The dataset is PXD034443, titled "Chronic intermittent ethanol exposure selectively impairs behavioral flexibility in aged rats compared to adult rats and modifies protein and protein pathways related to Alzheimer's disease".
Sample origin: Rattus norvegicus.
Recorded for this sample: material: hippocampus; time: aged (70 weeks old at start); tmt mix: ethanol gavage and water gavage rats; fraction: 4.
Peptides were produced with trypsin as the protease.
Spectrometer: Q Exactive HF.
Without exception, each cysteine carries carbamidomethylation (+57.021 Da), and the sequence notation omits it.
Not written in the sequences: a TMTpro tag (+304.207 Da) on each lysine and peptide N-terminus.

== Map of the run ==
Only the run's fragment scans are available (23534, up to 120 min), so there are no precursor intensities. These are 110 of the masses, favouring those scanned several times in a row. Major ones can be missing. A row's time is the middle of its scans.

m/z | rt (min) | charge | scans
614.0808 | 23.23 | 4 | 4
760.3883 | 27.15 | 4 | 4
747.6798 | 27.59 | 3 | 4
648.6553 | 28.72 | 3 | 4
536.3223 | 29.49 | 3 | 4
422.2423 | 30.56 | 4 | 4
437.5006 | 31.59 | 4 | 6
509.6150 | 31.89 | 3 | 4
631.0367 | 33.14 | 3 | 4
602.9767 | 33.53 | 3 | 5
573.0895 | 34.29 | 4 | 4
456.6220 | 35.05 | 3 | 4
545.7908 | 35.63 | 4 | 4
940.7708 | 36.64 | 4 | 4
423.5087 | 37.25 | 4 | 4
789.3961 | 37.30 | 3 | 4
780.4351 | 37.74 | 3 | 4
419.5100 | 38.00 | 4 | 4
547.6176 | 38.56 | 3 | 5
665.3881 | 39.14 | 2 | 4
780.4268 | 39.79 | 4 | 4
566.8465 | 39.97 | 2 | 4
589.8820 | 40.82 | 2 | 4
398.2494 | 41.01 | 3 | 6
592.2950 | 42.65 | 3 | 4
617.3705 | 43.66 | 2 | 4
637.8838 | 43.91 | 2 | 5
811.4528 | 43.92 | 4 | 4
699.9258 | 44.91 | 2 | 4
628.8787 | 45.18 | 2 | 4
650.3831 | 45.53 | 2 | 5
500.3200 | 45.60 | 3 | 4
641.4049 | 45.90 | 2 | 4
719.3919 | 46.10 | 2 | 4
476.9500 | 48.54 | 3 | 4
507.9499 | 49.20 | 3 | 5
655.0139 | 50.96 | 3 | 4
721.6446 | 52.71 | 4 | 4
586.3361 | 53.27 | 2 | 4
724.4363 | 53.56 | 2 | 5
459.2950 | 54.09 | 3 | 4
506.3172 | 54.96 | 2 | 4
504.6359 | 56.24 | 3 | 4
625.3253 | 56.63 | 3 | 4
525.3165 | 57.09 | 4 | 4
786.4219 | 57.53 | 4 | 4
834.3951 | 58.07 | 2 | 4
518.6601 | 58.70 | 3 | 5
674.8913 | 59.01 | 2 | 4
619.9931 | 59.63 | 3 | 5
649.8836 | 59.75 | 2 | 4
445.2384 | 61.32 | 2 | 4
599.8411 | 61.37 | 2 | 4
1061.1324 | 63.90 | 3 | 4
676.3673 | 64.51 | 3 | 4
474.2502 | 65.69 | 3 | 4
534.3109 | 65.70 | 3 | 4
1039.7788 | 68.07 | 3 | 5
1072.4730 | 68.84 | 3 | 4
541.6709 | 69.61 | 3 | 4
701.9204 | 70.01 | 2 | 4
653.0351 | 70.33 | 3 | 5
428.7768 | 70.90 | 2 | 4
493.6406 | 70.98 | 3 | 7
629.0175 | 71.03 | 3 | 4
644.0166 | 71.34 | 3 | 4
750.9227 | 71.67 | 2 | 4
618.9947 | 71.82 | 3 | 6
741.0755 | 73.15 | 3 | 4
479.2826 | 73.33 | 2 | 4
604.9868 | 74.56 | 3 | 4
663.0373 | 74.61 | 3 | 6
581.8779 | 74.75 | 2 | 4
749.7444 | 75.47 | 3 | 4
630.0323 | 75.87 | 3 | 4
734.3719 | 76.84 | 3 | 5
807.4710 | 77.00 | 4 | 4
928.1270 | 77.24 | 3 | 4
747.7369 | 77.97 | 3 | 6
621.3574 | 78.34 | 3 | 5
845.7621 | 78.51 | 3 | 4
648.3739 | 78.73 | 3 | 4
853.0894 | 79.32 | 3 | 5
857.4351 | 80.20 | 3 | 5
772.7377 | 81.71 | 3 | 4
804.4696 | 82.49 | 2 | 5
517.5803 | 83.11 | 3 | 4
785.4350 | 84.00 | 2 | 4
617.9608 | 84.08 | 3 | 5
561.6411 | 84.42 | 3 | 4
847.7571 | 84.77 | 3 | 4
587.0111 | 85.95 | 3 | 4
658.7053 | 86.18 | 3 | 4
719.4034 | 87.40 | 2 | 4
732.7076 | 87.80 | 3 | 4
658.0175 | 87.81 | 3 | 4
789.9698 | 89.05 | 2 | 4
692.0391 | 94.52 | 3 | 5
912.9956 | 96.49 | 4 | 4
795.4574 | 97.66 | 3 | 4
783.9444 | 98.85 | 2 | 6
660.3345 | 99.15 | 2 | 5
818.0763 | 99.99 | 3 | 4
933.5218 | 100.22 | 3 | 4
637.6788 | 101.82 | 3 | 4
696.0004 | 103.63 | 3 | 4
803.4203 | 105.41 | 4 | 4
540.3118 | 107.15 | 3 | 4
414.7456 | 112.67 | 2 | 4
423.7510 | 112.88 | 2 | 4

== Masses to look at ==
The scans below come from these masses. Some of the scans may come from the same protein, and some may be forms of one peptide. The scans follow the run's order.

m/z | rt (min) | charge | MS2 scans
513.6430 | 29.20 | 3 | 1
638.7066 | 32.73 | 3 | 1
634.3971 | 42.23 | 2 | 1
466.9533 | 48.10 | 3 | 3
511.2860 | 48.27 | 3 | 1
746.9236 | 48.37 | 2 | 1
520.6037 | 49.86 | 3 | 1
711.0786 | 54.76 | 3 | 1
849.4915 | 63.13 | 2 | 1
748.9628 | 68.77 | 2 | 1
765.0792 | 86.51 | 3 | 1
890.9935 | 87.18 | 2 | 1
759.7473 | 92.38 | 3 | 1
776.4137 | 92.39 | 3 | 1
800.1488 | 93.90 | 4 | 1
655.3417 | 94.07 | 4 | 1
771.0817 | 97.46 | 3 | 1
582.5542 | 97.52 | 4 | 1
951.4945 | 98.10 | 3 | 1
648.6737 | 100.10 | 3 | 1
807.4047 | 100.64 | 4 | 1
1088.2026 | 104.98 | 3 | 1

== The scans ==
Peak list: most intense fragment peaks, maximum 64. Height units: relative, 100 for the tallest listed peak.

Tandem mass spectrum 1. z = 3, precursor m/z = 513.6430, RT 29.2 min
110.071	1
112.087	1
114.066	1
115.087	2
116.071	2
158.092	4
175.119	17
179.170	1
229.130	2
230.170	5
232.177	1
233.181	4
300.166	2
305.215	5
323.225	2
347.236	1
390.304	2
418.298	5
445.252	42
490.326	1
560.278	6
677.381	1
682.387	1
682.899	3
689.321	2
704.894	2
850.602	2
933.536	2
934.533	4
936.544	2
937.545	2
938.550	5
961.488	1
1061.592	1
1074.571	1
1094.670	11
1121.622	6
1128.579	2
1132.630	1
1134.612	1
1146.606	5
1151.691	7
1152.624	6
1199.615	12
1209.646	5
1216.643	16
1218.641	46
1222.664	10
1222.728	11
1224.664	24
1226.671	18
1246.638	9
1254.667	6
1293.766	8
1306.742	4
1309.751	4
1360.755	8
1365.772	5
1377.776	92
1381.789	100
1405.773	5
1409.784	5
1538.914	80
Putative peptide: IKEDGAAAR, near certain, 99%
Protein: Synaptojanin-2-binding protein (Synj2bp, Q9WVJ4)
Fragment ions:
110.071	1 ?
112.087	1 immonium R-NH3
114.066	1 ?
115.087	2 ?
116.071	2 ?
158.092	4 y1-NH3
175.119	17 y1
179.170	1 ?
229.130	2 y2-NH3
230.170	5 ?
232.177	1 ?
233.181	4 ?
300.166	2 y3-NH3
305.215	5 whole tag
323.225	2 ?
347.236	1 ?
390.304	2 a1
418.298	5 b1
445.252	42 y5
490.326	1 b3^2+
560.278	6 y6
677.381	1 internal KED
682.387	1 ?
682.899	3 b8^2+
689.321	2 y7
704.894	2 ?
850.602	2 b2
933.536	2 ?
934.533	4 ?
936.544	2 ?
937.545	2 ?
938.550	5 ?
961.488	1 ?
1061.592	1 ?
1074.571	1 ?
1094.670	11 b4
1121.622	6 y8
1128.579	2 ?
1132.630	1 ?
1134.612	1 ?
1146.606	5 ?
1151.691	7 b5
1152.624	6 ?
1199.615	12 ?
1209.646	5 ?
1216.643	16 ?
1218.641	46 ?
1222.664	10 ?
1222.728	11 b6
1224.664	24 ?
1226.671	18 ?
1246.638	9 ?
1254.667	6 ?
1293.766	8 b7
1306.742	4 ?
1309.751	4 ?
1360.755	8 ?
1365.772	5 ?
1377.776	92 ?
1381.789	100 ?
1405.773	5 ?
1409.784	5 ?
1538.914	80 precursor

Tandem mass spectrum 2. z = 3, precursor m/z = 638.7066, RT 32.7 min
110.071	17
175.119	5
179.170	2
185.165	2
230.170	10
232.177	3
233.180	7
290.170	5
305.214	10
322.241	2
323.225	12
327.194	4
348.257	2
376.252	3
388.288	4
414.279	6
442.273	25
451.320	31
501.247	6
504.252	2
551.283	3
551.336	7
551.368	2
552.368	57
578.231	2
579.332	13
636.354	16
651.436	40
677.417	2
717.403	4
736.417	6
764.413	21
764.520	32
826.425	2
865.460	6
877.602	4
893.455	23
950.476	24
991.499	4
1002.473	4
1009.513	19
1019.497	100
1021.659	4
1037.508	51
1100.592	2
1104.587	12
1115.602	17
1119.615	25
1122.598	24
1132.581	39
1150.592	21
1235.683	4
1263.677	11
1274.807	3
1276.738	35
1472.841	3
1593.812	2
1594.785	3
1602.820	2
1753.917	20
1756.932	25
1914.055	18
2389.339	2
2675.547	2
Putative peptide: HHGQEGSILVTK, near certain, 99%
Protein: Mannose-1-phosphate guanylyltransferase catalytic subunit beta (Gmppb, A6I329)
Fragment ions:
110.071	17 immonium H
175.119	5 ?
179.170	2 ?
185.165	2 ?
230.170	10 ?
232.177	3 ?
233.180	7 ?
290.170	5 b2^2+
305.214	10 whole tag
322.241	2 ?
323.225	12 ?
327.194	4 ?
348.257	2 ?
376.252	3 ?
388.288	4 ?
414.279	6 a1
442.273	25 b1
451.320	31 y1
501.247	6 ?
504.252	2 ?
551.283	3 ?
551.336	7 a2
551.368	2 ?
552.368	57 y2
578.231	2 ?
579.332	13 b2
636.354	16 b3
651.436	40 y3
677.417	2 ?
717.403	4 ?
736.417	6 a4
764.413	21 b4
764.520	32 y4
826.425	2 ?
865.460	6 a5
877.602	4 y5
893.455	23 b5
950.476	24 b6
991.499	4 ?
1002.473	4 ?
1009.513	19 a7
1019.497	100 b7-H2O
1021.659	4 y7
1037.508	51 b7
1100.592	2 ?
1104.587	12 ?
1115.602	17 ?
1119.615	25 ?
1122.598	24 a8
1132.581	39 b8-H2O
1150.592	21 b8
1235.683	4 a9
1263.677	11 b9
1274.807	3 ?
1276.738	35 ?
1472.841	3 y11
1593.812	2 ?
1594.785	3 ?
1602.820	2 ?
1753.917	20 ?
1756.932	25 ?
1914.055	18 ?
2389.339	2 ?
2675.547	2 ?

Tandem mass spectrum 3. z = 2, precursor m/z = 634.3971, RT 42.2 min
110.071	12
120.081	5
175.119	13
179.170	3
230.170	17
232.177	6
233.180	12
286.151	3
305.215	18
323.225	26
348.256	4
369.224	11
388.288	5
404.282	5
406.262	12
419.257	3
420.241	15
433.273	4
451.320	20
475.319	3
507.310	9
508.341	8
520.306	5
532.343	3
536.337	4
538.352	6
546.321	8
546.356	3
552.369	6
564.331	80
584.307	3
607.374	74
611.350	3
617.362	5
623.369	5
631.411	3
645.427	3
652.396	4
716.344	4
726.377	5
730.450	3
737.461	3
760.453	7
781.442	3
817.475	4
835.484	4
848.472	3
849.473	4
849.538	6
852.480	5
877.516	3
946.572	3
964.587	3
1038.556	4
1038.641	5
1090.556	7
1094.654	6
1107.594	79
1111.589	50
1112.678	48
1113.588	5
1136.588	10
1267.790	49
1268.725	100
Putative peptide: VAAVN[Deamidated]GK, likely, 75%
Protein: Neural cell adhesion molecule 2 (Ncam2, A0ABK0LEM6), if the peptide is right
Fragment ions:
110.071	12 ?
120.081	5 ?
175.119	13 ?
179.170	3 ?
230.170	17 ?
232.177	6 ?
233.180	12 ?
286.151	3 ?
305.215	18 whole tag
323.225	26 ?
348.256	4 ?
369.224	11 ?
388.288	5 ?
404.282	5 b1
406.262	12 ?
419.257	3 ?
420.241	15 ?
433.273	4 ?
451.320	20 y1
475.319	3 b2
507.310	9 ?
508.341	8 y2
520.306	5 ?
532.343	3 ?
536.337	4 ?
538.352	6 ?
546.321	8 ?
546.356	3 b3
552.369	6 ?
564.331	80 ?
584.307	3 ?
607.374	74 ?
611.350	3 ?
617.362	5 ?
623.369	5 y3
631.411	3 ?
645.427	3 b4
652.396	4 ?
716.344	4 ?
726.377	5 ?
730.450	3 ?
737.461	3 ?
760.453	7 b5
781.442	3 ?
817.475	4 b6
835.484	4 ?
848.472	3 ?
849.473	4 ?
849.538	6 ?
852.480	5 ?
877.516	3 ?
946.572	3 ?
964.587	3 ?
1038.556	4 ?
1038.641	5 ?
1090.556	7 ?
1094.654	6 ?
1107.594	79 ?
1111.589	50 ?
1112.678	48 ?
1113.588	5 ?
1136.588	10 ?
1267.790	49 precursor
1268.725	100 ?

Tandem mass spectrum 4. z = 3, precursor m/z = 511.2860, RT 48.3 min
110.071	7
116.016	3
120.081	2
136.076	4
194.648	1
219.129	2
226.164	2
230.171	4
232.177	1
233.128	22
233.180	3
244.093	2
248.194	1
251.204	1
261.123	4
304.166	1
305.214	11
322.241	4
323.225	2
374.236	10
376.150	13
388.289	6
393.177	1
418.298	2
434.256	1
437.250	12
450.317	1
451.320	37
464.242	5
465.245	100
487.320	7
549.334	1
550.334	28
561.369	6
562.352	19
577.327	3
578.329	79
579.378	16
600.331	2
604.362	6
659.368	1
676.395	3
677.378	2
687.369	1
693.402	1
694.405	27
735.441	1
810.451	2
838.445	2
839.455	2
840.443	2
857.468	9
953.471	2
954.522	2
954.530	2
Putative peptide: CLPYDQK, very likely, 90%; CIPYDQK, long shot, 5%
I/L variants: identical fragment masses.
Protein: Nuclear receptor coactivator 7 (Ncoa7, A0A8I5XVX5)
Fragment ions, assuming the first:
110.071	7 ?
116.016	3 ?
120.081	2 ?
136.076	4 immonium Y
194.648	1 ?
219.129	2 ?
226.164	2 y1^2+
230.171	4 ?
232.177	1 ?
233.128	22 internal PY-CO
233.180	3 ?
244.093	2 internal DQ
248.194	1 ?
251.204	1 ?
261.123	4 internal PY
304.166	1 ?
305.214	11 whole tag
322.241	4 ?
323.225	2 ?
374.236	10 ?
376.150	13 internal PYD
388.289	6 ?
393.177	1 ?
418.298	2 ?
434.256	1 ?
437.250	12 a1
450.317	1 ?
451.320	37 y1
464.242	5 ?
465.245	100 b1
487.320	7 ?
549.334	1 ?
550.334	28 a2
561.369	6 y2-H2O
562.352	19 y2-NH3
577.327	3 ?
578.329	79 b2
579.378	16 y2
600.331	2 ?
604.362	6 ?
659.368	1 ?
676.395	3 y3-H2O
677.378	2 y3-NH3
687.369	1 ?
693.402	1 ?
694.405	27 y3
735.441	1 ?
810.451	2 a4
838.445	2 b4
839.455	2 y4-H2O
840.443	2 y4-NH3
857.468	9 y4
953.471	2 b5
954.522	2 y5
954.530	2 ?

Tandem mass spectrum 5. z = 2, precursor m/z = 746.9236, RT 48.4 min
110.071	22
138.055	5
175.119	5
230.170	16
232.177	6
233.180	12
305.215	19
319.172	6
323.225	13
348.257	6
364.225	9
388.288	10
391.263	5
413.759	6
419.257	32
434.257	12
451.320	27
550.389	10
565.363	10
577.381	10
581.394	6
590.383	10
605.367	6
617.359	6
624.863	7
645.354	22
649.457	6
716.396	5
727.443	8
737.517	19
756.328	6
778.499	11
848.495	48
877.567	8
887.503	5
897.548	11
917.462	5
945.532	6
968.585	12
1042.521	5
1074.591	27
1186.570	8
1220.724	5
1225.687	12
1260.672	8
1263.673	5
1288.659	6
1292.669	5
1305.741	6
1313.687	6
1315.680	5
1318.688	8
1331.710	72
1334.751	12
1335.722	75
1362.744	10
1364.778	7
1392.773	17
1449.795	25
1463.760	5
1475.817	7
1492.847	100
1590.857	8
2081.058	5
Putative peptide: NPEPWNK, very likely, 85%
Protein: Cytochrome c oxidase subunit NDUFA4 (Ndufa4, A6IDY9)
Fragment ions:
110.071	22 ?
138.055	5 ?
175.119	5 ?
230.170	16 ?
232.177	6 ?
233.180	12 ?
305.215	19 whole tag
319.172	6 ?
323.225	13 ?
348.257	6 ?
364.225	9 ?
388.288	10 ?
391.263	5 a1
413.759	6 ?
419.257	32 b1
434.257	12 ?
451.320	27 y1
550.389	10 ?
565.363	10 y2
577.381	10 ?
581.394	6 ?
590.383	10 ?
605.367	6 ?
617.359	6 a3
624.863	7 ?
645.354	22 b3
649.457	6 ?
716.396	5 ?
727.443	8 ?
737.517	19 ?
756.328	6 ?
778.499	11 ?
848.495	48 y4
877.567	8 ?
887.503	5 ?
897.548	11 ?
917.462	5 ?
945.532	6 ?
968.585	12 ?
1042.521	5 b6
1074.591	27 y6
1186.570	8 ?
1220.724	5 ?
1225.687	12 ?
1260.672	8 ?
1263.673	5 ?
1288.659	6 ?
1292.669	5 ?
1305.741	6 ?
1313.687	6 ?
1315.680	5 ?
1318.688	8 ?
1331.710	72 ?
1334.751	12 ?
1335.722	75 ?
1362.744	10 ?
1364.778	7 ?
1392.773	17 ?
1449.795	25 ?
1463.760	5 ?
1475.817	7 ?
1492.847	100 precursor
1590.857	8 ?
2081.058	5 ?

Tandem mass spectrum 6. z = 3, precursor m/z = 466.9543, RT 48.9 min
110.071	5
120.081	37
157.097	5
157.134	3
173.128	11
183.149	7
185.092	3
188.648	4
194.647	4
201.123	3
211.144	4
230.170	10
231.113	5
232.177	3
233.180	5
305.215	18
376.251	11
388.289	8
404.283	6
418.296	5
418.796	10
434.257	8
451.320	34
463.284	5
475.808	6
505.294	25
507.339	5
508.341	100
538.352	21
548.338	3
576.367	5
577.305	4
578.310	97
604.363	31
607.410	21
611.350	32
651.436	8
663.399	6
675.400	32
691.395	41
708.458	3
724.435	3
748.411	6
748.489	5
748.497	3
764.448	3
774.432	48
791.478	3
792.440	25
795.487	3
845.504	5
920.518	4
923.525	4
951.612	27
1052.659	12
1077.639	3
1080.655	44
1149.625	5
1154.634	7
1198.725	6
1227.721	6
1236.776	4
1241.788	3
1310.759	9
Putative peptide: ASDLTVGK, near certain, 99%
Protein: Voltage-dependent R-type calcium channel subunit alpha-1E (Cacna1e, Q07652)
Fragment ions:
110.071	5 ?
120.081	37 ?
157.097	5 internal VG
157.134	3 ?
173.128	11 internal TV-CO
183.149	7 ?
185.092	3 ?
188.648	4 ?
194.647	4 ?
201.123	3 internal TV
211.144	4 ?
230.170	10 ?
231.113	5 ?
232.177	3 ?
233.180	5 ?
305.215	18 whole tag
376.251	11 b1
388.289	8 ?
404.283	6 ?
418.296	5 ?
418.796	10 ?
434.257	8 ?
451.320	34 y1
463.284	5 b2
475.808	6 ?
505.294	25 ?
507.339	5 ?
508.341	100 y2
538.352	21 ?
548.338	3 ?
576.367	5 ?
577.305	4 ?
578.310	97 b3
604.363	31 ?
607.410	21 y3
611.350	32 ?
651.436	8 ?
663.399	6 a4
675.400	32 ?
691.395	41 b4
708.458	3 y4
724.435	3 ?
748.411	6 ?
748.489	5 ?
748.497	3 ?
764.448	3 a5
774.432	48 b5-H2O
791.478	3 ?
792.440	25 b5
795.487	3 ?
845.504	5 ?
920.518	4 ?
923.525	4 ?
951.612	27 ?
1052.659	12 ?
1077.639	3 ?
1080.655	44 ?
1149.625	5 ?
1154.634	7 ?
1198.725	6 ?
1227.721	6 ?
1236.776	4 ?
1241.788	3 ?
1310.759	9 ?

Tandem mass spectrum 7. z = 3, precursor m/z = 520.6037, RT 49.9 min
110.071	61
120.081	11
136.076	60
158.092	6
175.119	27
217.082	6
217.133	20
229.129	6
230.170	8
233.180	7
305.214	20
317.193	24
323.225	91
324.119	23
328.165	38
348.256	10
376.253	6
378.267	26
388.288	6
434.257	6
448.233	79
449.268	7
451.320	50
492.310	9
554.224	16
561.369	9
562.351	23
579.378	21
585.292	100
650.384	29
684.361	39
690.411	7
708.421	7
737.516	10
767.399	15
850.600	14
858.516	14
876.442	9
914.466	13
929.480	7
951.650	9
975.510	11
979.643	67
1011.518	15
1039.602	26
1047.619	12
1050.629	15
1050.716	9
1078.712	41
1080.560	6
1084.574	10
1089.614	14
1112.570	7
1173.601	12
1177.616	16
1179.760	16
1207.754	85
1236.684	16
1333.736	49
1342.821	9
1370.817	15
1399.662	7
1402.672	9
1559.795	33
Putative peptide: Q[Ammonia-loss]DPFTVHMAAR, likely, 70%
Protein: V-type proton ATPase subunit H (Atp6v1h, A0A0G2K9J2), if the peptide is right
Fragment ions:
110.071	61 immonium H
120.081	11 immonium F
136.076	60 ?
158.092	6 y1-NH3
175.119	27 y1
217.082	6 ?
217.133	20 ?
229.129	6 y2-NH3
230.170	8 ?
233.180	7 ?
305.214	20 whole tag
317.193	24 y3
323.225	91 ?
324.119	23 ?
328.165	38 ?
348.256	10 ?
376.253	6 ?
378.267	26 ?
388.288	6 ?
434.257	6 ?
448.233	79 y4
449.268	7 ?
451.320	50 ?
492.310	9 ?
554.224	16 ?
561.369	9 ?
562.351	23 ?
579.378	21 ?
585.292	100 y5
650.384	29 ?
684.361	39 y6
690.411	7 ?
708.421	7 ?
737.516	10 ?
767.399	15 y7-H2O
850.600	14 ?
858.516	14 ?
876.442	9 b5
914.466	13 y8-H2O
929.480	7 ?
951.650	9 ?
975.510	11 b6
979.643	67 ?
1011.518	15 y9-H2O
1039.602	26 ?
1047.619	12 ?
1050.629	15 ?
1050.716	9 ?
1078.712	41 ?
1080.560	6 ?
1084.574	10 a7
1089.614	14 ?
1112.570	7 b7
1173.601	12 ?
1177.616	16 ?
1179.760	16 ?
1207.754	85 ?
1236.684	16 ?
1333.736	49 ?
1342.821	9 ?
1370.817	15 ?
1399.662	7 ?
1402.672	9 ?
1559.795	33 precursor

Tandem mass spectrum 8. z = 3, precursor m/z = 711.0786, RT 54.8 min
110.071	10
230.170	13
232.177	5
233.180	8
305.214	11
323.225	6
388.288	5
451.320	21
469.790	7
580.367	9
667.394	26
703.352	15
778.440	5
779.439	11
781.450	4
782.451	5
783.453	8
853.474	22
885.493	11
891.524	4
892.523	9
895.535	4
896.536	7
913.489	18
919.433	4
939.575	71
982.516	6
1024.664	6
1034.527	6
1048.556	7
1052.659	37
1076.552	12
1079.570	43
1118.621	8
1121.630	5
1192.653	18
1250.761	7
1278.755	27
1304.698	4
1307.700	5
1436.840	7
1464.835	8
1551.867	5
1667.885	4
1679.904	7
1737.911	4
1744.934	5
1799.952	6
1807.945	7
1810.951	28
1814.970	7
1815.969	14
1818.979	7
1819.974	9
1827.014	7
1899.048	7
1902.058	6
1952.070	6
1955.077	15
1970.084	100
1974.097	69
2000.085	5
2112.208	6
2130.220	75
Putative peptide: SKDLPEWSEK, near certain, 99%
Protein: Spartin (Spart, E9PT90)
Fragment ions:
110.071	10 ?
230.170	13 ?
232.177	5 ?
233.180	8 ?
305.214	11 whole tag
323.225	6 ?
388.288	5 ?
451.320	21 y1
469.790	7 ?
580.367	9 y2
667.394	26 y3
703.352	15 ?
778.440	5 ?
779.439	11 ?
781.450	4 ?
782.451	5 ?
783.453	8 ?
853.474	22 y4
885.493	11 ?
891.524	4 ?
892.523	9 ?
895.535	4 ?
896.536	7 ?
913.489	18 ?
919.433	4 ?
939.575	71 b3
982.516	6 y5
1024.664	6 a4
1034.527	6 ?
1048.556	7 ?
1052.659	37 b4
1076.552	12 ?
1079.570	43 y6
1118.621	8 ?
1121.630	5 ?
1192.653	18 y7
1250.761	7 a6
1278.755	27 b6
1304.698	4 ?
1307.700	5 ?
1436.840	7 a7
1464.835	8 b7
1551.867	5 b8
1667.885	4 ?
1679.904	7 ?
1737.911	4 ?
1744.934	5 ?
1799.952	6 ?
1807.945	7 ?
1810.951	28 ?
1814.970	7 ?
1815.969	14 ?
1818.979	7 ?
1819.974	9 ?
1827.014	7 ?
1899.048	7 ?
1902.058	6 ?
1952.070	6 ?
1955.077	15 ?
1970.084	100 ?
1974.097	69 ?
2000.085	5 ?
2112.208	6 ?
2130.220	75 ?

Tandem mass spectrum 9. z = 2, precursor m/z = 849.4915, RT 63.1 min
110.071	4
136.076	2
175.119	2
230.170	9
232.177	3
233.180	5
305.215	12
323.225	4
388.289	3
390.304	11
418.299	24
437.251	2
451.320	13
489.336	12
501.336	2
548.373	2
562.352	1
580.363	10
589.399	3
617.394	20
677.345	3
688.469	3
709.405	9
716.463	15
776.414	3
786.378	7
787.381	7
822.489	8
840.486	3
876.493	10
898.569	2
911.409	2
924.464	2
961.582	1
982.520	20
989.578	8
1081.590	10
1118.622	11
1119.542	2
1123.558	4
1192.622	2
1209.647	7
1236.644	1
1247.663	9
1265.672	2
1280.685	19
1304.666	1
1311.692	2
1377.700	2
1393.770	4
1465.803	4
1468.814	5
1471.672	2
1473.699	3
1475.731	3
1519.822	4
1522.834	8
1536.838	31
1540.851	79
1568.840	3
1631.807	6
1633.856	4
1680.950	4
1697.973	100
Putative peptide: IAQVCLEEK, near certain, 99%
Protein: FRY microtubule binding protein (Fry, A0A096MKB4)
Fragment ions:
110.071	4 ?
136.076	2 ?
175.119	2 ?
230.170	9 ?
232.177	3 ?
233.180	5 ?
305.215	12 whole tag
323.225	4 ?
388.289	3 ?
390.304	11 a1
418.299	24 b1
437.251	2 ?
451.320	13 y1
489.336	12 b2
501.336	2 ?
548.373	2 ?
562.352	1 y2-H2O
580.363	10 y2
589.399	3 a3
617.394	20 b3
677.345	3 ?
688.469	3 a4
709.405	9 y3
716.463	15 b4
776.414	3 ?
786.378	7 ?
787.381	7 ?
822.489	8 y4
840.486	3 precursor-H2O^2+
876.493	10 b5
898.569	2 ?
911.409	2 ?
924.464	2 ?
961.582	1 a6
982.520	20 y5
989.578	8 b6
1081.590	10 y6
1118.622	11 b7
1119.542	2 ?
1123.558	4 ?
1192.622	2 y7-NH3
1209.647	7 y7
1236.644	1 ?
1247.663	9 b8
1265.672	2 ?
1280.685	19 y8
1304.666	1 ?
1311.692	2 ?
1377.700	2 ?
1393.770	4 ?
1465.803	4 ?
1468.814	5 ?
1471.672	2 ?
1473.699	3 ?
1475.731	3 ?
1519.822	4 ?
1522.834	8 ?
1536.838	31 ?
1540.851	79 ?
1568.840	3 ?
1631.807	6 ?
1633.856	4 ?
1680.950	4 ?
1697.973	100 precursor

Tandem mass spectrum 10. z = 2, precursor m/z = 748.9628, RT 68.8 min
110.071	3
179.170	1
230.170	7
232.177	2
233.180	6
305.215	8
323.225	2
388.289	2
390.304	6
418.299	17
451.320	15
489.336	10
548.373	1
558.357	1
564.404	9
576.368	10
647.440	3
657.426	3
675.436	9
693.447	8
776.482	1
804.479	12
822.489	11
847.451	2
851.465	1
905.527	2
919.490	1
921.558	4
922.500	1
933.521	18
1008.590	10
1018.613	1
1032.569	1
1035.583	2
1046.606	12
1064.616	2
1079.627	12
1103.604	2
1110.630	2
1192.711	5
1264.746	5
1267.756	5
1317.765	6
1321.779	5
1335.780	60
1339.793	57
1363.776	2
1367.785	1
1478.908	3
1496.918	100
Putative peptide: LASVEELK, near certain, 99%
Protein: Pyruvate dehydrogenase E1 component subunit alpha, somatic form, mitochondrial (Pdha1, P26284)
Fragment ions:
110.071	3 ?
179.170	1 ?
230.170	7 ?
232.177	2 ?
233.180	6 ?
305.215	8 whole tag
323.225	2 ?
388.289	2 ?
390.304	6 a1
418.299	17 b1
451.320	15 y1
489.336	10 b2
548.373	1 a3
558.357	1 b3-H2O
564.404	9 y2
576.368	10 b3
647.440	3 a4
657.426	3 b4-H2O
675.436	9 b4
693.447	8 y3
776.482	1 a5
804.479	12 b5
822.489	11 y4
847.451	2 ?
851.465	1 ?
905.527	2 a6
919.490	1 ?
921.558	4 y5
922.500	1 ?
933.521	18 b6
1008.590	10 y6
1018.613	1 a7
1032.569	1 ?
1035.583	2 ?
1046.606	12 b7
1064.616	2 ?
1079.627	12 y7
1103.604	2 ?
1110.630	2 ?
1192.711	5 ?
1264.746	5 ?
1267.756	5 ?
1317.765	6 ?
1321.779	5 ?
1335.780	60 ?
1339.793	57 ?
1363.776	2 ?
1367.785	1 ?
1478.908	3 ?
1496.918	100 precursor

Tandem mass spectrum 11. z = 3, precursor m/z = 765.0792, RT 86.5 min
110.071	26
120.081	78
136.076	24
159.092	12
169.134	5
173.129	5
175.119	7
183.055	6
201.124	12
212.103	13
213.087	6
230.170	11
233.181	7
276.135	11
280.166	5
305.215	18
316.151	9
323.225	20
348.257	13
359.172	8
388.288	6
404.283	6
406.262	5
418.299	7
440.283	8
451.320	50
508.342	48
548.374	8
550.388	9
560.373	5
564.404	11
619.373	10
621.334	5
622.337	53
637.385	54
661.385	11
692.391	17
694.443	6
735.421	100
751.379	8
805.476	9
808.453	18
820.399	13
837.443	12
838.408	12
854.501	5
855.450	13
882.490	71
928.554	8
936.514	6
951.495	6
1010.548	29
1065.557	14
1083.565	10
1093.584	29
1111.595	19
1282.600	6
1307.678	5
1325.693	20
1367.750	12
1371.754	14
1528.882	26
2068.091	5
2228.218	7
Putative peptide: TTDIFQTVDLW[Dioxidation]EGK, very likely, 90%
Protein: Transgelin-3 (Tagln3, P37805) (or a close relative)
Fragment ions:
110.071	26 ?
120.081	78 immonium F
136.076	24 ?
159.092	12 immonium W
169.134	5 ?
173.129	5 internal TV-CO
175.119	7 ?
183.055	6 ?
201.124	12 internal TV
212.103	13 ?
213.087	6 ?
230.170	11 ?
233.181	7 ?
276.135	11 internal FQ
280.166	5 ?
305.215	18 whole tag
316.151	9 internal TVD
323.225	20 ?
348.257	13 ?
359.172	8 ?
388.288	6 ?
404.283	6 ?
406.262	5 b1
418.299	7 ?
440.283	8 ?
451.320	50 y1
508.342	48 y2
548.374	8 ?
550.388	9 ?
560.373	5 ?
564.404	11 ?
619.373	10 y3-H2O
621.334	5 ?
622.337	53 b3
637.385	54 y3
661.385	11 ?
692.391	17 ?
694.443	6 ?
735.421	100 b4
751.379	8 ?
805.476	9 ?
808.453	18 ?
820.399	13 ?
837.443	12 y4-H2O
838.408	12 ?
854.501	5 a5
855.450	13 y4
882.490	71 b5
928.554	8 ?
936.514	6 ?
951.495	6 ?
1010.548	29 b6
1065.557	14 y6-H2O
1083.565	10 y6
1093.584	29 b7-H2O
1111.595	19 b7
1282.600	6 ?
1307.678	5 b9-H2O
1325.693	20 b9
1367.750	12 ?
1371.754	14 ?
1528.882	26 ?
2068.091	5 ?
2228.218	7 ?

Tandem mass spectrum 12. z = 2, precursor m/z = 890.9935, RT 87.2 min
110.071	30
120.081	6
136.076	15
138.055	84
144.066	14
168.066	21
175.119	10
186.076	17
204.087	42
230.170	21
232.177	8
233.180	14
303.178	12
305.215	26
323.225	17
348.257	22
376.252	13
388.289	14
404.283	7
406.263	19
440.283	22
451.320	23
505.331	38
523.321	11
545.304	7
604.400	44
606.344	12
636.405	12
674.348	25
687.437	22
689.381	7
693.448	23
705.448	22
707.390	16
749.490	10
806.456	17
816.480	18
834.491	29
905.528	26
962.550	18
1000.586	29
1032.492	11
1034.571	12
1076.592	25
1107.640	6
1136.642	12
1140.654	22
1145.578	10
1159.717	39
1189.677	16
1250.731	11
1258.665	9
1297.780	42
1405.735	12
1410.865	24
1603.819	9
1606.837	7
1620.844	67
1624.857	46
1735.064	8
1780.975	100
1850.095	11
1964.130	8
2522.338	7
Putative peptide: AFLLSGVDELEQR, very likely, 90%
Protein: von Willebrand factor (Vwf, Q62935)
Fragment ions:
110.071	30 ?
120.081	6 immonium F
136.076	15 ?
138.055	84 ?
144.066	14 ?
168.066	21 ?
175.119	10 y1
186.076	17 ?
204.087	42 ?
230.170	21 ?
232.177	8 ?
233.180	14 ?
303.178	12 y2
305.215	26 whole tag
323.225	17 ?
348.257	22 a1
376.252	13 b1
388.289	14 ?
404.283	7 ?
406.263	19 ?
440.283	22 ?
451.320	23 ?
505.331	38 ?
523.321	11 b2
545.304	7 y4
604.400	44 ?
606.344	12 ?
636.405	12 b3
674.348	25 y5
687.437	22 ?
689.381	7 ?
693.448	23 ?
705.448	22 ?
707.390	16 ?
749.490	10 b4
806.456	17 ?
816.480	18 ?
834.491	29 ?
905.528	26 ?
962.550	18 ?
1000.586	29 ?
1032.492	11 y9
1034.571	12 ?
1076.592	25 ?
1107.640	6 b8
1136.642	12 ?
1140.654	22 ?
1145.578	10 y10
1159.717	39 ?
1189.677	16 ?
1250.731	11 ?
1258.665	9 y11
1297.780	42 ?
1405.735	12 y12
1410.865	24 ?
1603.819	9 ?
1606.837	7 ?
1620.844	67 ?
1624.857	46 ?
1735.064	8 ?
1780.975	100 precursor
1850.095	11 ?
1964.130	8 ?
2522.338	7 ?

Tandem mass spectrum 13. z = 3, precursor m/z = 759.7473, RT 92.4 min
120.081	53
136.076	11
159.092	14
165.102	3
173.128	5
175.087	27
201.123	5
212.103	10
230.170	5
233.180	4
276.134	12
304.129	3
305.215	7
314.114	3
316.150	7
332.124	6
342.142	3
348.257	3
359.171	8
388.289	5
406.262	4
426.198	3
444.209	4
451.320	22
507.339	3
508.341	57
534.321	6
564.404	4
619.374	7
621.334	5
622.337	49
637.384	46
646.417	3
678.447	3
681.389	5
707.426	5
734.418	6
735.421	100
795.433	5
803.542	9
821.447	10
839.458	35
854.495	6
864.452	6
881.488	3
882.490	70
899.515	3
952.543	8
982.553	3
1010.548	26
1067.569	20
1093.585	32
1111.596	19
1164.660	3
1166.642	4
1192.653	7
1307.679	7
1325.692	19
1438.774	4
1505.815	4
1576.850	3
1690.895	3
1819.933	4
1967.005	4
Compared with scan 11, the neutral mass is about 16.00 Da lighter. Shared peaks include that scan's b4, b5, b6, b7, b9, y1, y2 and y3. Moved by the same mass: that scan's y4 to 839.46, y6 to 1067.57.
Putative peptide: TTDIFQTVDLW[Oxidation]EGK, very likely, 90%
Protein: Transgelin-3 (Tagln3, P37805) (or a close relative)
Fragment ions:
120.081	53 immonium F
136.076	11 ?
159.092	14 immonium W
165.102	3 ?
173.128	5 internal TV-CO
175.087	27 ?
201.123	5 internal TV
212.103	10 ?
230.170	5 ?
233.180	4 ?
276.134	12 internal FQ
304.129	3 internal W[Oxidation]E-CO
305.215	7 whole tag
314.114	3 internal W[Oxidation]E-H2O
316.150	7 internal TVD
332.124	6 internal W[Oxidation]E
342.142	3 ?
348.257	3 ?
359.171	8 ?
388.289	5 ?
406.262	4 b1
426.198	3 ?
444.209	4 internal QTVD
451.320	22 y1
507.339	3 ?
508.341	57 y2
534.321	6 ?
564.404	4 ?
619.374	7 y3-H2O
621.334	5 ?
622.337	49 b3
637.384	46 y3
646.417	3 ?
678.447	3 ?
681.389	5 ?
707.426	5 a4
734.418	6 ?
735.421	100 b4
795.433	5 ?
803.542	9 ?
821.447	10 y4-H2O
839.458	35 y4
854.495	6 a5
864.452	6 ?
881.488	3 ?
882.490	70 b5
899.515	3 ?
952.543	8 y5
982.553	3 a6
1010.548	26 b6
1067.569	20 y6
1093.585	32 b7-H2O
1111.596	19 b7
1164.660	3 ?
1166.642	4 y7
1192.653	7 b8-H2O
1307.679	7 b9-H2O
1325.692	19 b9
1438.774	4 b10
1505.815	4 ?
1576.850	3 ?
1690.895	3 ?
1819.933	4 ?
1967.005	4 ?

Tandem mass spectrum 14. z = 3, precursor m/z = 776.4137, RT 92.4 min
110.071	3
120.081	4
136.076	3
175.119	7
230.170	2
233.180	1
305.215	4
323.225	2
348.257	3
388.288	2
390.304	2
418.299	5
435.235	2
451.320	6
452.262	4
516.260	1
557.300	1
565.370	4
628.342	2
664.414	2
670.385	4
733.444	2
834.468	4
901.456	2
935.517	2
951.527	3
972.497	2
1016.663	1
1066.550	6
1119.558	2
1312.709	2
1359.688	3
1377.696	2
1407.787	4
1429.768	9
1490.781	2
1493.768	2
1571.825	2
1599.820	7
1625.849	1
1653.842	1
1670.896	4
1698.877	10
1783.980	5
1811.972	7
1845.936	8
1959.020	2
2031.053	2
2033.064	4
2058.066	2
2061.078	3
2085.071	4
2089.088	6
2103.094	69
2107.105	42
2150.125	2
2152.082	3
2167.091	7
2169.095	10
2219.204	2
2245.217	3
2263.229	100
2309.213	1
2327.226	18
Putative peptide: IFPGDTILETGEVIPPM[Oxidation]R with a sodium ion in place of a proton (+21.982 Da) (unlocalised), long shot, 35%
Protein: NADH dehydrogenase [ubiquinone] 1 beta subcomplex subunit 6 (Ndufb6, A6IIR1), if the peptide is right
Fragment ions:
110.071	3 ?
120.081	4 immonium F
136.076	3 ?
175.119	7 y1
230.170	2 ?
233.180	1 ?
305.215	4 whole tag
323.225	2 ?
348.257	3 ?
388.288	2 ?
390.304	2 a1
418.299	5 b1
435.235	2 ?
451.320	6 ?
452.262	4 y4-CH4SO
516.260	1 y4
557.300	1 ?
565.370	4 b2
628.342	2 ?
664.414	2 y6-CH4SO
670.385	4 ?
733.444	2 ?
834.468	4 b5
901.456	2 ?
935.517	2 b6
951.527	3 y9-CH4SO
972.497	2 ?
1016.663	1 ?
1066.550	6 ?
1119.558	2 ?
1312.709	2 b9
1359.688	3 ?
1377.696	2 ?
1407.787	4 ?
1429.768	9 y13-CH4SO
1490.781	2 ?
1493.768	2 y13
1571.825	2 a12
1599.820	7 b12
1625.849	1 ?
1653.842	1 ?
1670.896	4 a13
1698.877	10 b13
1783.980	5 a14
1811.972	7 b14
1845.936	8 y17-CH4SO
1959.020	2 ?
2031.053	2 ?
2033.064	4 ?
2058.066	2 ?
2061.078	3 ?
2085.071	4 ?
2089.088	6 ?
2103.094	69 ?
2107.105	42 ?
2150.125	2 ?
2152.082	3 ?
2167.091	7 ?
2169.095	10 ?
2219.204	2 ?
2245.217	3 ?
2263.229	100 ?
2309.213	1 ?
2327.226	18 precursor

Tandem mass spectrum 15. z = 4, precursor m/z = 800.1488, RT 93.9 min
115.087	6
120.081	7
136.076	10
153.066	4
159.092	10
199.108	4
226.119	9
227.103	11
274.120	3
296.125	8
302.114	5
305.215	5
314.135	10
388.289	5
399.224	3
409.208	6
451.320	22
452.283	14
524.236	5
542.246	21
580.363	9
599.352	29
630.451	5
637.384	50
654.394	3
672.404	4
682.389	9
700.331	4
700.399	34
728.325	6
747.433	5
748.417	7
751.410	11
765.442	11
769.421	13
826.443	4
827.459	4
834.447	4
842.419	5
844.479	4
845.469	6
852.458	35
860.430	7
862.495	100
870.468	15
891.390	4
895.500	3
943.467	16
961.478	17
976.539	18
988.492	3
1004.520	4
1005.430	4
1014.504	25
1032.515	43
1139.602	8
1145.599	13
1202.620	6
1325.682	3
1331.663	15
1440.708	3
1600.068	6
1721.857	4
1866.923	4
Putative peptide: FFTCTAIGEPESIDWYNPQGEK, near certain, 99%
Protein: Neural cell adhesion molecule 2 (Ncam2, A0ABK0LEM6)
Fragment ions:
115.087	6 ?
120.081	7 immonium F
136.076	10 immonium Y
153.066	4 ?
159.092	10 immonium W
199.108	4 internal EP-CO
226.119	9 internal PQ
227.103	11 internal EP
274.120	3 internal DW-CO
296.125	8 internal PES-H2O
302.114	5 internal DW
305.215	5 whole tag
314.135	10 internal PES
388.289	5 ?
399.224	3 ?
409.208	6 ?
451.320	22 y1
452.283	14 b1
524.236	5 ?
542.246	21 internal PESID
580.363	9 y2
599.352	29 b2
630.451	5 ?
637.384	50 y3
654.394	3 ?
672.404	4 a3
682.389	9 b3-H2O
700.331	4 ?
700.399	34 b3
728.325	6 internal PESIDW
747.433	5 y4-H2O
748.417	7 y4-NH3
751.410	11 ?
765.442	11 y4
769.421	13 ?
826.443	4 ?
827.459	4 ?
834.447	4 ?
842.419	5 b4-H2O
844.479	4 y5-H2O
845.469	6 y5-NH3
852.458	35 ?
860.430	7 b4
862.495	100 y5
870.468	15 ?
891.390	4 ?
895.500	3 ?
943.467	16 b5-H2O
961.478	17 b5
976.539	18 y6
988.492	3 ?
1004.520	4 a6
1005.430	4 ?
1014.504	25 b6-H2O
1032.515	43 b6
1139.602	8 y7
1145.599	13 b7
1202.620	6 b8
1325.682	3 y8
1331.663	15 b9
1440.708	3 y9
1600.068	6 ?
1721.857	4 ?
1866.923	4 y13

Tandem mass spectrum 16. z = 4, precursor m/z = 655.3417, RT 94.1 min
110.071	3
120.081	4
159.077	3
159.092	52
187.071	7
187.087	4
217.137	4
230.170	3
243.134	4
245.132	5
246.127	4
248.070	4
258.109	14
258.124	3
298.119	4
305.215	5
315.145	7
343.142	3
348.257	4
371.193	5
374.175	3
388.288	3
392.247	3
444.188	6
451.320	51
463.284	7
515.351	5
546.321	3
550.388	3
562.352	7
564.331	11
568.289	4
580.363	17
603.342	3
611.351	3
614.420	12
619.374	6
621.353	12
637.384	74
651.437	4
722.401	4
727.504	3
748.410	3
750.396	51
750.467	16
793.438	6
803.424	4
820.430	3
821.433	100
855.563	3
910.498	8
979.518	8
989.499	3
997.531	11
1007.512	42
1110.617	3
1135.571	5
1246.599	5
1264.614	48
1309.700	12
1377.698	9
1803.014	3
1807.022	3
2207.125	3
Putative peptide: SATGEAWQEIMLSCLGEK, near certain, 99%
Protein: Voltage-dependent R-type calcium channel subunit alpha-1E (Cacna1e, Q07652)
Fragment ions:
110.071	3 ?
120.081	4 ?
159.077	3 internal TG
159.092	52 immonium W
187.071	7 internal GE
187.087	4 ?
217.137	4 internal IM-CO
230.170	3 ?
243.134	4 internal EI
245.132	5 internal IM
246.127	4 ?
248.070	4 internal SC
258.109	14 internal QE
258.124	3 internal AW
298.119	4 ?
305.215	5 whole tag
315.145	7 internal WQ
343.142	3 ?
348.257	4 ?
371.193	5 internal QEI
374.175	3 internal EIM
388.288	3 ?
392.247	3 b1
444.188	6 internal WQE
451.320	51 y1
463.284	7 b2
515.351	5 ?
546.321	3 b3-H2O
550.388	3 ?
562.352	7 y2-H2O
564.331	11 b3
568.289	4 ?
580.363	17 y2
603.342	3 b4-H2O
611.351	3 ?
614.420	12 ?
619.374	6 y3-H2O
621.353	12 b4
637.384	74 y3
651.437	4 ?
722.401	4 a5
727.504	3 ?
748.410	3 ?
750.396	51 b5
750.467	16 y4
793.438	6 a6
803.424	4 b6-H2O
820.430	3 ?
821.433	100 b6
855.563	3 ?
910.498	8 y5
979.518	8 y6-H2O
989.499	3 b7-H2O
997.531	11 y6
1007.512	42 b7
1110.617	3 y7
1135.571	5 b8
1246.599	5 b9-H2O
1264.614	48 b9
1309.700	12 ?
1377.698	9 b10
1803.014	3 ?
1807.022	3 ?
2207.125	3 ?

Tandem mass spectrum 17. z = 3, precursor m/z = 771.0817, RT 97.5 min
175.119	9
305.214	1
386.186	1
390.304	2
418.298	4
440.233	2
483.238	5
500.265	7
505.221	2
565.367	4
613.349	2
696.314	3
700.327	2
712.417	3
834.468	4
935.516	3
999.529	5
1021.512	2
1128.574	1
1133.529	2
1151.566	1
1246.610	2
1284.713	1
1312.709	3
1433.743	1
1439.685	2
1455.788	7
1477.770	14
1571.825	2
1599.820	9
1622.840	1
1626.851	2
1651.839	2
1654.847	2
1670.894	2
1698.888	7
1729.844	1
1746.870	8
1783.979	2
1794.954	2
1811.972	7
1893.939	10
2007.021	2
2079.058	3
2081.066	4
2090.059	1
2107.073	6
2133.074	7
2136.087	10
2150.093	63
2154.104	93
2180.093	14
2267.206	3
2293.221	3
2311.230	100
Putative peptide: IFPGDTILETGEVIPPMR + a sodium ion in place of a proton (+21.982 Da) (site open), very likely, 90%
Protein: NADH dehydrogenase [ubiquinone] 1 beta subcomplex subunit 6 (Ndufb6, A6IIR1)
Fragment ions:
175.119	9 y1
305.214	1 whole tag
386.186	1 y3-NH3
390.304	2 a1
418.298	4 b1
440.233	2 ?
483.238	5 y4-NH3
500.265	7 y4
505.221	2 ?
565.367	4 b2
613.349	2 y5
696.314	3 ?
700.327	2 ?
712.417	3 y6
834.468	4 b5
935.516	3 b6
999.529	5 y9
1021.512	2 ?
1128.574	1 ?
1133.529	2 y10-NH3
1151.566	1 ?
1246.610	2 y11-NH3
1284.713	1 a9
1312.709	3 b9
1433.743	1 ?
1439.685	2 ?
1455.788	7 ?
1477.770	14 y13
1571.825	2 a12
1599.820	9 b12
1622.840	1 ?
1626.851	2 ?
1651.839	2 ?
1654.847	2 ?
1670.894	2 a13
1698.888	7 b13
1729.844	1 y16-NH3
1746.870	8 y16
1783.979	2 a14
1794.954	2 ?
1811.972	7 b14
1893.939	10 y17
2007.021	2 ?
2079.058	3 ?
2081.066	4 ?
2090.059	1 ?
2107.073	6 ?
2133.074	7 ?
2136.087	10 ?
2150.093	63 ?
2154.104	93 ?
2180.093	14 ?
2267.206	3 ?
2293.221	3 ?
2311.230	100 precursor

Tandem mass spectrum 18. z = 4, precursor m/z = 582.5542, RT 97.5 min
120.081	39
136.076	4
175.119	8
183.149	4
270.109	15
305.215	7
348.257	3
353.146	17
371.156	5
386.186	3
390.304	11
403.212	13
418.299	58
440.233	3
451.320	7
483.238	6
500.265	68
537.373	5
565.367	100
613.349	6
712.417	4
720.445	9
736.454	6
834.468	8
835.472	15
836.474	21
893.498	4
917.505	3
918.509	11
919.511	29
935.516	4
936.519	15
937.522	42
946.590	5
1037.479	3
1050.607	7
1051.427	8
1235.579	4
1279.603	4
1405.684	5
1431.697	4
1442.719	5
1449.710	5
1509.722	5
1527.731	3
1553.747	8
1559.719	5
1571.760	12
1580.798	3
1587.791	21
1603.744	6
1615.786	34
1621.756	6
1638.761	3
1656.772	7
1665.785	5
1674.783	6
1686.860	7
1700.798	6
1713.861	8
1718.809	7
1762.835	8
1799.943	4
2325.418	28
Compared with scan 17, the neutral mass is about 15.96 Da heavier. The peaks in common include that scan's b1, b2, b5, b6, y1, y4, y5 and y6. Shifted by that mass: scan 17's b12 to 1615.79, y16 to 1762.84.
Putative peptide: IFPGDTILETGEVIPPMR and a calcium ion in place of two protons (+37.947 Da), position not fixed by the fragments, very likely, 90%
Protein: NADH dehydrogenase [ubiquinone] 1 beta subcomplex subunit 6 (Ndufb6, A6IIR1)
Fragment ions:
120.081	39 immonium F
136.076	4 ?
175.119	8 y1
183.149	4 ?
270.109	15 internal PGD
305.215	7 whole tag
348.257	3 ?
353.146	17 ?
371.156	5 internal PGDT
386.186	3 y3-NH3
390.304	11 a1
403.212	13 y3
418.299	58 b1
440.233	3 ?
451.320	7 ?
483.238	6 y4-NH3
500.265	68 y4
537.373	5 a2
565.367	100 b2
613.349	6 y5
712.417	4 y6
720.445	9 ?
736.454	6 ?
834.468	8 b5
835.472	15 ?
836.474	21 ?
893.498	4 ?
917.505	3 b6-H2O
918.509	11 ?
919.511	29 ?
935.516	4 b6
936.519	15 ?
937.522	42 ?
946.590	5 ?
1037.479	3 ?
1050.607	7 ?
1051.427	8 ?
1235.579	4 ?
1279.603	4 y11
1405.684	5 ?
1431.697	4 ?
1442.719	5 ?
1449.710	5 ?
1509.722	5 ?
1527.731	3 ?
1553.747	8 ?
1559.719	5 ?
1571.760	12 ?
1580.798	3 ?
1587.791	21 a12
1603.744	6 ?
1615.786	34 b12
1621.756	6 ?
1638.761	3 ?
1656.772	7 ?
1665.785	5 y15
1674.783	6 ?
1686.860	7 ?
1700.798	6 ?
1713.861	8 ?
1718.809	7 ?
1762.835	8 y16
1799.943	4 ?
2325.418	28 ?

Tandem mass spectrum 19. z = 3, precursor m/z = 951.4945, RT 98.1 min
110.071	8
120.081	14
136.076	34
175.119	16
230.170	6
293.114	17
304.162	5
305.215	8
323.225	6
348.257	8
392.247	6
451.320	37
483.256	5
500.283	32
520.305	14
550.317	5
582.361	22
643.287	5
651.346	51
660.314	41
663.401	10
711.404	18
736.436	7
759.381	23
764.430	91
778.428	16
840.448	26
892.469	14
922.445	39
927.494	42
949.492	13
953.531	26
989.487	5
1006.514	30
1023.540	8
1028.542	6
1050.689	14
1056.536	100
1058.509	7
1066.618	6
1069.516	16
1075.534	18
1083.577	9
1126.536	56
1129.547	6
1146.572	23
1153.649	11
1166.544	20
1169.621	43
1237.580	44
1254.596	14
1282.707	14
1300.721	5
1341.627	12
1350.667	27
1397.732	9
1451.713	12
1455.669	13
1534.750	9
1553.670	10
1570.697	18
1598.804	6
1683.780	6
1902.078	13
Putative peptide: SASLDNGGCALTTFSILEEMK, near certain, 99%
Protein: Sterol O-acyltransferase 1 (Soat1, O70536)
Fragment ions:
110.071	8 ?
120.081	14 immonium F
136.076	34 ?
175.119	16 ?
230.170	6 ?
293.114	17 ?
304.162	5 ?
305.215	8 whole tag
323.225	6 ?
348.257	8 ?
392.247	6 b1
451.320	37 y1
483.256	5 ?
500.283	32 ?
520.305	14 ?
550.317	5 b3
582.361	22 y2
643.287	5 ?
651.346	51 ?
660.314	41 ?
663.401	10 b4
711.404	18 y3
736.436	7 ?
759.381	23 ?
764.430	91 ?
778.428	16 b5
840.448	26 y4
892.469	14 b6
922.445	39 ?
927.494	42 ?
949.492	13 b7
953.531	26 y5
989.487	5 b8-NH3
1006.514	30 b8
1023.540	8 ?
1028.542	6 ?
1050.689	14 ?
1056.536	100 ?
1058.509	7 ?
1066.618	6 y6
1069.516	16 ?
1075.534	18 ?
1083.577	9 ?
1126.536	56 ?
1129.547	6 ?
1146.572	23 ?
1153.649	11 y7
1166.544	20 b9
1169.621	43 ?
1237.580	44 b10
1254.596	14 ?
1282.707	14 y8-H2O
1300.721	5 y8
1341.627	12 ?
1350.667	27 b11
1397.732	9 ?
1451.713	12 b12
1455.669	13 ?
1534.750	9 b13-H2O
1553.670	10 ?
1570.697	18 ?
1598.804	6 ?
1683.780	6 ?
1902.078	13 ?
Apparently also in the isolation window: SQMIYEIIDNSQGFYVCPVER [z=3] - 175.12 = y1, 304.16 = y2, 500.28 = y4, 520.31 = b2, 651.35 = b3, 660.31 = y5, 759.38 = y6, 764.43 = b4, 922.45 = y7, 927.49 = b5, 1056.54 = b6, 1069.52 = y8, 1126.54 = y9, 1169.62 = b7, 1254.60 = y10, 1341.63 = y11, 1397.73 = b9, 1455.67 = y12, 1570.70 = y13, 1598.80 = b11, 1683.78 = y14

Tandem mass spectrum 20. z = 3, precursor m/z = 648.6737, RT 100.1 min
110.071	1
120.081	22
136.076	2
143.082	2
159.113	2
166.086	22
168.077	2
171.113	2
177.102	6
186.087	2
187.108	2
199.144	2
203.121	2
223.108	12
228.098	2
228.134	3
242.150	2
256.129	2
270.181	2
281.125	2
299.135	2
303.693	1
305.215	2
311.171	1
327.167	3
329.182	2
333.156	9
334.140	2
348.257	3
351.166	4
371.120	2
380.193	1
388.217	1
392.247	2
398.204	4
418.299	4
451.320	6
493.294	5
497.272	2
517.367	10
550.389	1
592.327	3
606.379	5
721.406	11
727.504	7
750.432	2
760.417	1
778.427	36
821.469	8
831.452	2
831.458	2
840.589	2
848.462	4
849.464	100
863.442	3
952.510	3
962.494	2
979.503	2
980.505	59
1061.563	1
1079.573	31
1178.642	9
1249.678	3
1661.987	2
Putative peptide: STLDGAMVVAASSVQGF, near certain, 99%
Protein: Spartin (Spart, E9PT90)
Fragment ions:
110.071	1 ?
120.081	22 immonium F
136.076	2 ?
143.082	2 internal AA
159.113	2 internal SV-CO
166.086	22 y1
168.077	2 ?
171.113	2 internal VA
177.102	6 ?
186.087	2 internal QG
187.108	2 internal SV
199.144	2 internal VV
203.121	2 ?
223.108	12 y2
228.098	2 ?
228.134	3 internal VQ
242.150	2 internal VAA
256.129	2 ?
270.181	2 internal VVA
281.125	2 ?
299.135	2 ?
303.693	1 ?
305.215	2 whole tag
311.171	1 ?
327.167	3 ?
329.182	2 internal VAAS
333.156	9 y3-H2O
334.140	2 y3-NH3
348.257	3 ?
351.166	4 y3
371.120	2 ?
380.193	1 ?
388.217	1 ?
392.247	2 b1
398.204	4 ?
418.299	4 ?
451.320	6 ?
493.294	5 b2
497.272	2 ?
517.367	10 ?
550.389	1 ?
592.327	3 ?
606.379	5 b3
721.406	11 b4
727.504	7 ?
750.432	2 a5
760.417	1 b5-H2O
778.427	36 b5
821.469	8 a6
831.452	2 b6-H2O
831.458	2 ?
840.589	2 ?
848.462	4 ?
849.464	100 b6
863.442	3 ?
952.510	3 a7
962.494	2 b7-H2O
979.503	2 ?
980.505	59 b7
1061.563	1 b8-H2O
1079.573	31 b8
1178.642	9 b9
1249.678	3 b10
1661.987	2 ?

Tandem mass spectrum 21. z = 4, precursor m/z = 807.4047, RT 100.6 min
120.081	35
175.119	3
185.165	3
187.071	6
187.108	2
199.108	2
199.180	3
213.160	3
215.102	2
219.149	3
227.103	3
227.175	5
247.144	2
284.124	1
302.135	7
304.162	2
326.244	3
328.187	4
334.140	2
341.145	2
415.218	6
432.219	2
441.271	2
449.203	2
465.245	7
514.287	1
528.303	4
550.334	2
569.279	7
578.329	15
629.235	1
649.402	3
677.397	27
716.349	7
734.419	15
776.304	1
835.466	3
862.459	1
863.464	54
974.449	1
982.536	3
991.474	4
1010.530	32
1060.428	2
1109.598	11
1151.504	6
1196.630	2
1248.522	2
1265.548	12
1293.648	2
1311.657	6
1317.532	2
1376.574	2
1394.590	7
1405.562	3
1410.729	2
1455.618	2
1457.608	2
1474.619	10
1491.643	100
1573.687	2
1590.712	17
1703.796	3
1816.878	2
Putative peptide: CLVGEFVSDVLLVPENCQFFHQER, near certain, 99%
Protein: Amyloid beta precursor like protein 2 (Aplp2, P15943)
Fragment ions:
120.081	35 immonium F
175.119	3 y1
185.165	3 internal LV-CO
187.071	6 internal GE
187.108	2 internal VS
199.108	2 internal PE-CO
199.180	3 internal LL-CO
213.160	3 internal LV
215.102	2 internal DV
219.149	3 internal FV-CO
227.103	3 internal PE
227.175	5 internal LL
247.144	2 internal FV
284.124	1 internal VSD-H2O
302.135	7 internal VSD
304.162	2 y2
326.244	3 internal VLL
328.187	4 internal DVL
334.140	2 internal GEF
341.145	2 internal PEN
415.218	6 internal SDVL
432.219	2 y3
441.271	2 internal DVLL
449.203	2 internal FVSD
465.245	7 b1
514.287	1 ?
528.303	4 ?
550.334	2 a2
569.279	7 y4
578.329	15 b2
629.235	1 internal PENCQ
649.402	3 a3
677.397	27 b3
716.349	7 y5
734.419	15 b4
776.304	1 internal PENCQF
835.466	3 a5
862.459	1 ?
863.464	54 b5
974.449	1 y7-NH3
982.536	3 a6
991.474	4 y7
1010.530	32 b6
1060.428	2 ?
1109.598	11 b7
1151.504	6 y8
1196.630	2 b8
1248.522	2 y9-NH3
1265.548	12 y9
1293.648	2 b9-H2O
1311.657	6 b9
1317.532	2 ?
1376.574	2 y10-H2O
1394.590	7 y10
1405.562	3 ?
1410.729	2 b10
1455.618	2 ?
1457.608	2 ?
1474.619	10 y11-NH3
1491.643	100 y11
1573.687	2 y12-NH3
1590.712	17 y12
1703.796	3 y13
1816.878	2 y14

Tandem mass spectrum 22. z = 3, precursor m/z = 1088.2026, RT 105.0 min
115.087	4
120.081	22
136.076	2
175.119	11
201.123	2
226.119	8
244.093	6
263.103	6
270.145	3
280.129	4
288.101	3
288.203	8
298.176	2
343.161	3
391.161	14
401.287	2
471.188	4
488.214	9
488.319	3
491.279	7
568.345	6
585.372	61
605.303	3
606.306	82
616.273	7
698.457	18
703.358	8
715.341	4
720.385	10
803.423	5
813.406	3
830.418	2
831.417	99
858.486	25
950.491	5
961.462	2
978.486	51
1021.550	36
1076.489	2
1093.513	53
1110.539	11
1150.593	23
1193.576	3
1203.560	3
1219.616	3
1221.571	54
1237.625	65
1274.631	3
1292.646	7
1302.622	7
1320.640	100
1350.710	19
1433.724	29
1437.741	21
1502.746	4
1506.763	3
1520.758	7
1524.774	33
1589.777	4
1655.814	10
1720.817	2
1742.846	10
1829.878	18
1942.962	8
Putative peptide: GEDPQFDQVISSMSSLSEYCLPSILR, near certain, 99%
Protein: FRY microtubule binding protein (Fry, A0A096MKB4)
Fragment ions:
115.087	4 ?
120.081	22 immonium F
136.076	2 immonium Y
175.119	11 y1
201.123	2 internal IS
226.119	8 internal PQ
244.093	6 internal DQ
263.103	6 internal FD
270.145	3 ?
280.129	4 ?
288.101	3 ?
288.203	8 y2
298.176	2 internal LPS
343.161	3 internal DQV
391.161	14 internal QFD
401.287	2 y3
471.188	4 ?
488.214	9 internal DPQF
488.319	3 y4
491.279	7 b2
568.345	6 y5-NH3
585.372	61 y5
605.303	3 ?
606.306	82 b3
616.273	7 internal PQFDQ
698.457	18 y6
703.358	8 b4
715.341	4 internal PQFDQV
720.385	10 ?
803.423	5 a5
813.406	3 b5-H2O
830.418	2 ?
831.417	99 b5
858.486	25 y7
950.491	5 a6
961.462	2 b6-NH3
978.486	51 b6
1021.550	36 y8
1076.489	2 b7-NH3
1093.513	53 b7
1110.539	11 ?
1150.593	23 y9
1193.576	3 a8
1203.560	3 b8-H2O
1219.616	3 y10-H2O
1221.571	54 b8
1237.625	65 y10
1274.631	3 ?
1292.646	7 a9
1302.622	7 b9-H2O
1320.640	100 b9
1350.710	19 y11
1433.724	29 b10
1437.741	21 y12
1502.746	4 b11-H2O
1506.763	3 y13-H2O
1520.758	7 b11
1524.774	33 y13
1589.777	4 b12-H2O
1655.814	10 y14
1720.817	2 b13-H2O
1742.846	10 y15
1829.878	18 y16
1942.962	8 y17

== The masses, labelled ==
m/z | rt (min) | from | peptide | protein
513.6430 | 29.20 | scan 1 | IKEDGAAAR | Synj2bp
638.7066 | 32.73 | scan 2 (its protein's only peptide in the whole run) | HHGQEGSILVTK | Gmppb (rests on one peptide)
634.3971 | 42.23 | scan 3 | VAAVN[Deamidated]GK (uncertain) | Ncam2, if the peptide is right
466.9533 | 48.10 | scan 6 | ASDLTVGK | Cacna1e
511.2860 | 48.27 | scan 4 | CLPYDQK | Ncoa7
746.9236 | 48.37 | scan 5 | NPEPWNK | Ndufa4
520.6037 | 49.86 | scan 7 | Q[Ammonia-loss]DPFTVHMAAR (uncertain) | Atp6v1h, if the peptide is right
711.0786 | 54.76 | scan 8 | SKDLPEWSEK | Spart
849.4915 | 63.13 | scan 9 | IAQVCLEEK | Fry
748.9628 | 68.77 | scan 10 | LASVEELK | Pdha1
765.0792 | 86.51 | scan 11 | TTDIFQTVDLW[Dioxidation]EGK | Tagln3 (or a close relative)
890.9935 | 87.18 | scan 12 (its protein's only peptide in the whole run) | AFLLSGVDELEQR | Vwf (rests on one peptide)
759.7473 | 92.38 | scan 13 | TTDIFQTVDLW[Oxidation]EGK | Tagln3 (or a close relative)
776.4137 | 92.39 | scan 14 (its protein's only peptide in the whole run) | IFPGDTILETGEVIPPM[Oxidation]R with a sodium ion in place of a proton (+21.982 Da); the site is not settled (only a guess) | Ndufb6, if the peptide is right (rests on one peptide)
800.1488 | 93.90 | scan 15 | FFTCTAIGEPESIDWYNPQGEK | Ncam2
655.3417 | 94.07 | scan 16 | SATGEAWQEIMLSCLGEK | Cacna1e
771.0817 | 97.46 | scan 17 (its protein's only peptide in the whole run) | IFPGDTILETGEVIPPMR plus a sodium ion in place of a proton (+21.982 Da), site not determined | Ndufb6 (rests on one peptide)
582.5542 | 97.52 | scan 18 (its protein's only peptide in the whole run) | IFPGDTILETGEVIPPMR, carrying a calcium ion in place of two protons (+37.947 Da) at an undetermined site | Ndufb6 (rests on one peptide)
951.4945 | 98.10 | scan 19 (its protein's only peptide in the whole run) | SASLDNGGCALTTFSILEEMK | Soat1 (rests on one peptide)
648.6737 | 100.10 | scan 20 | STLDGAMVVAASSVQGF | Spart
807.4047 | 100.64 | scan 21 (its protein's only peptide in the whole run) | CLVGEFVSDVLLVPENCQFFHQER | Aplp2 (rests on one peptide)
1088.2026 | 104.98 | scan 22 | GEDPQFDQVISSMSSLSEYCLPSILR | Fry

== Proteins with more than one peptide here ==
- Scans 6 and 16: 2 peptides of Voltage-dependent R-type calcium channel subunit alpha-1E (Cacna1e, Q07652). These scans cover residues 1611-1628 and 1812-1819 of its 2222 residues.
- Scans 8 and 20: 2 peptides of Spartin (Spart, E9PT90). These scans cover residues 428-437 and 548-564 of its 682 residues.
- Scans 9 and 22: 2 peptides of FRY microtubule binding protein (Fry, A0A096MKB4). These scans cover residues 146-171 and 2214-2222 of its 3056 residues.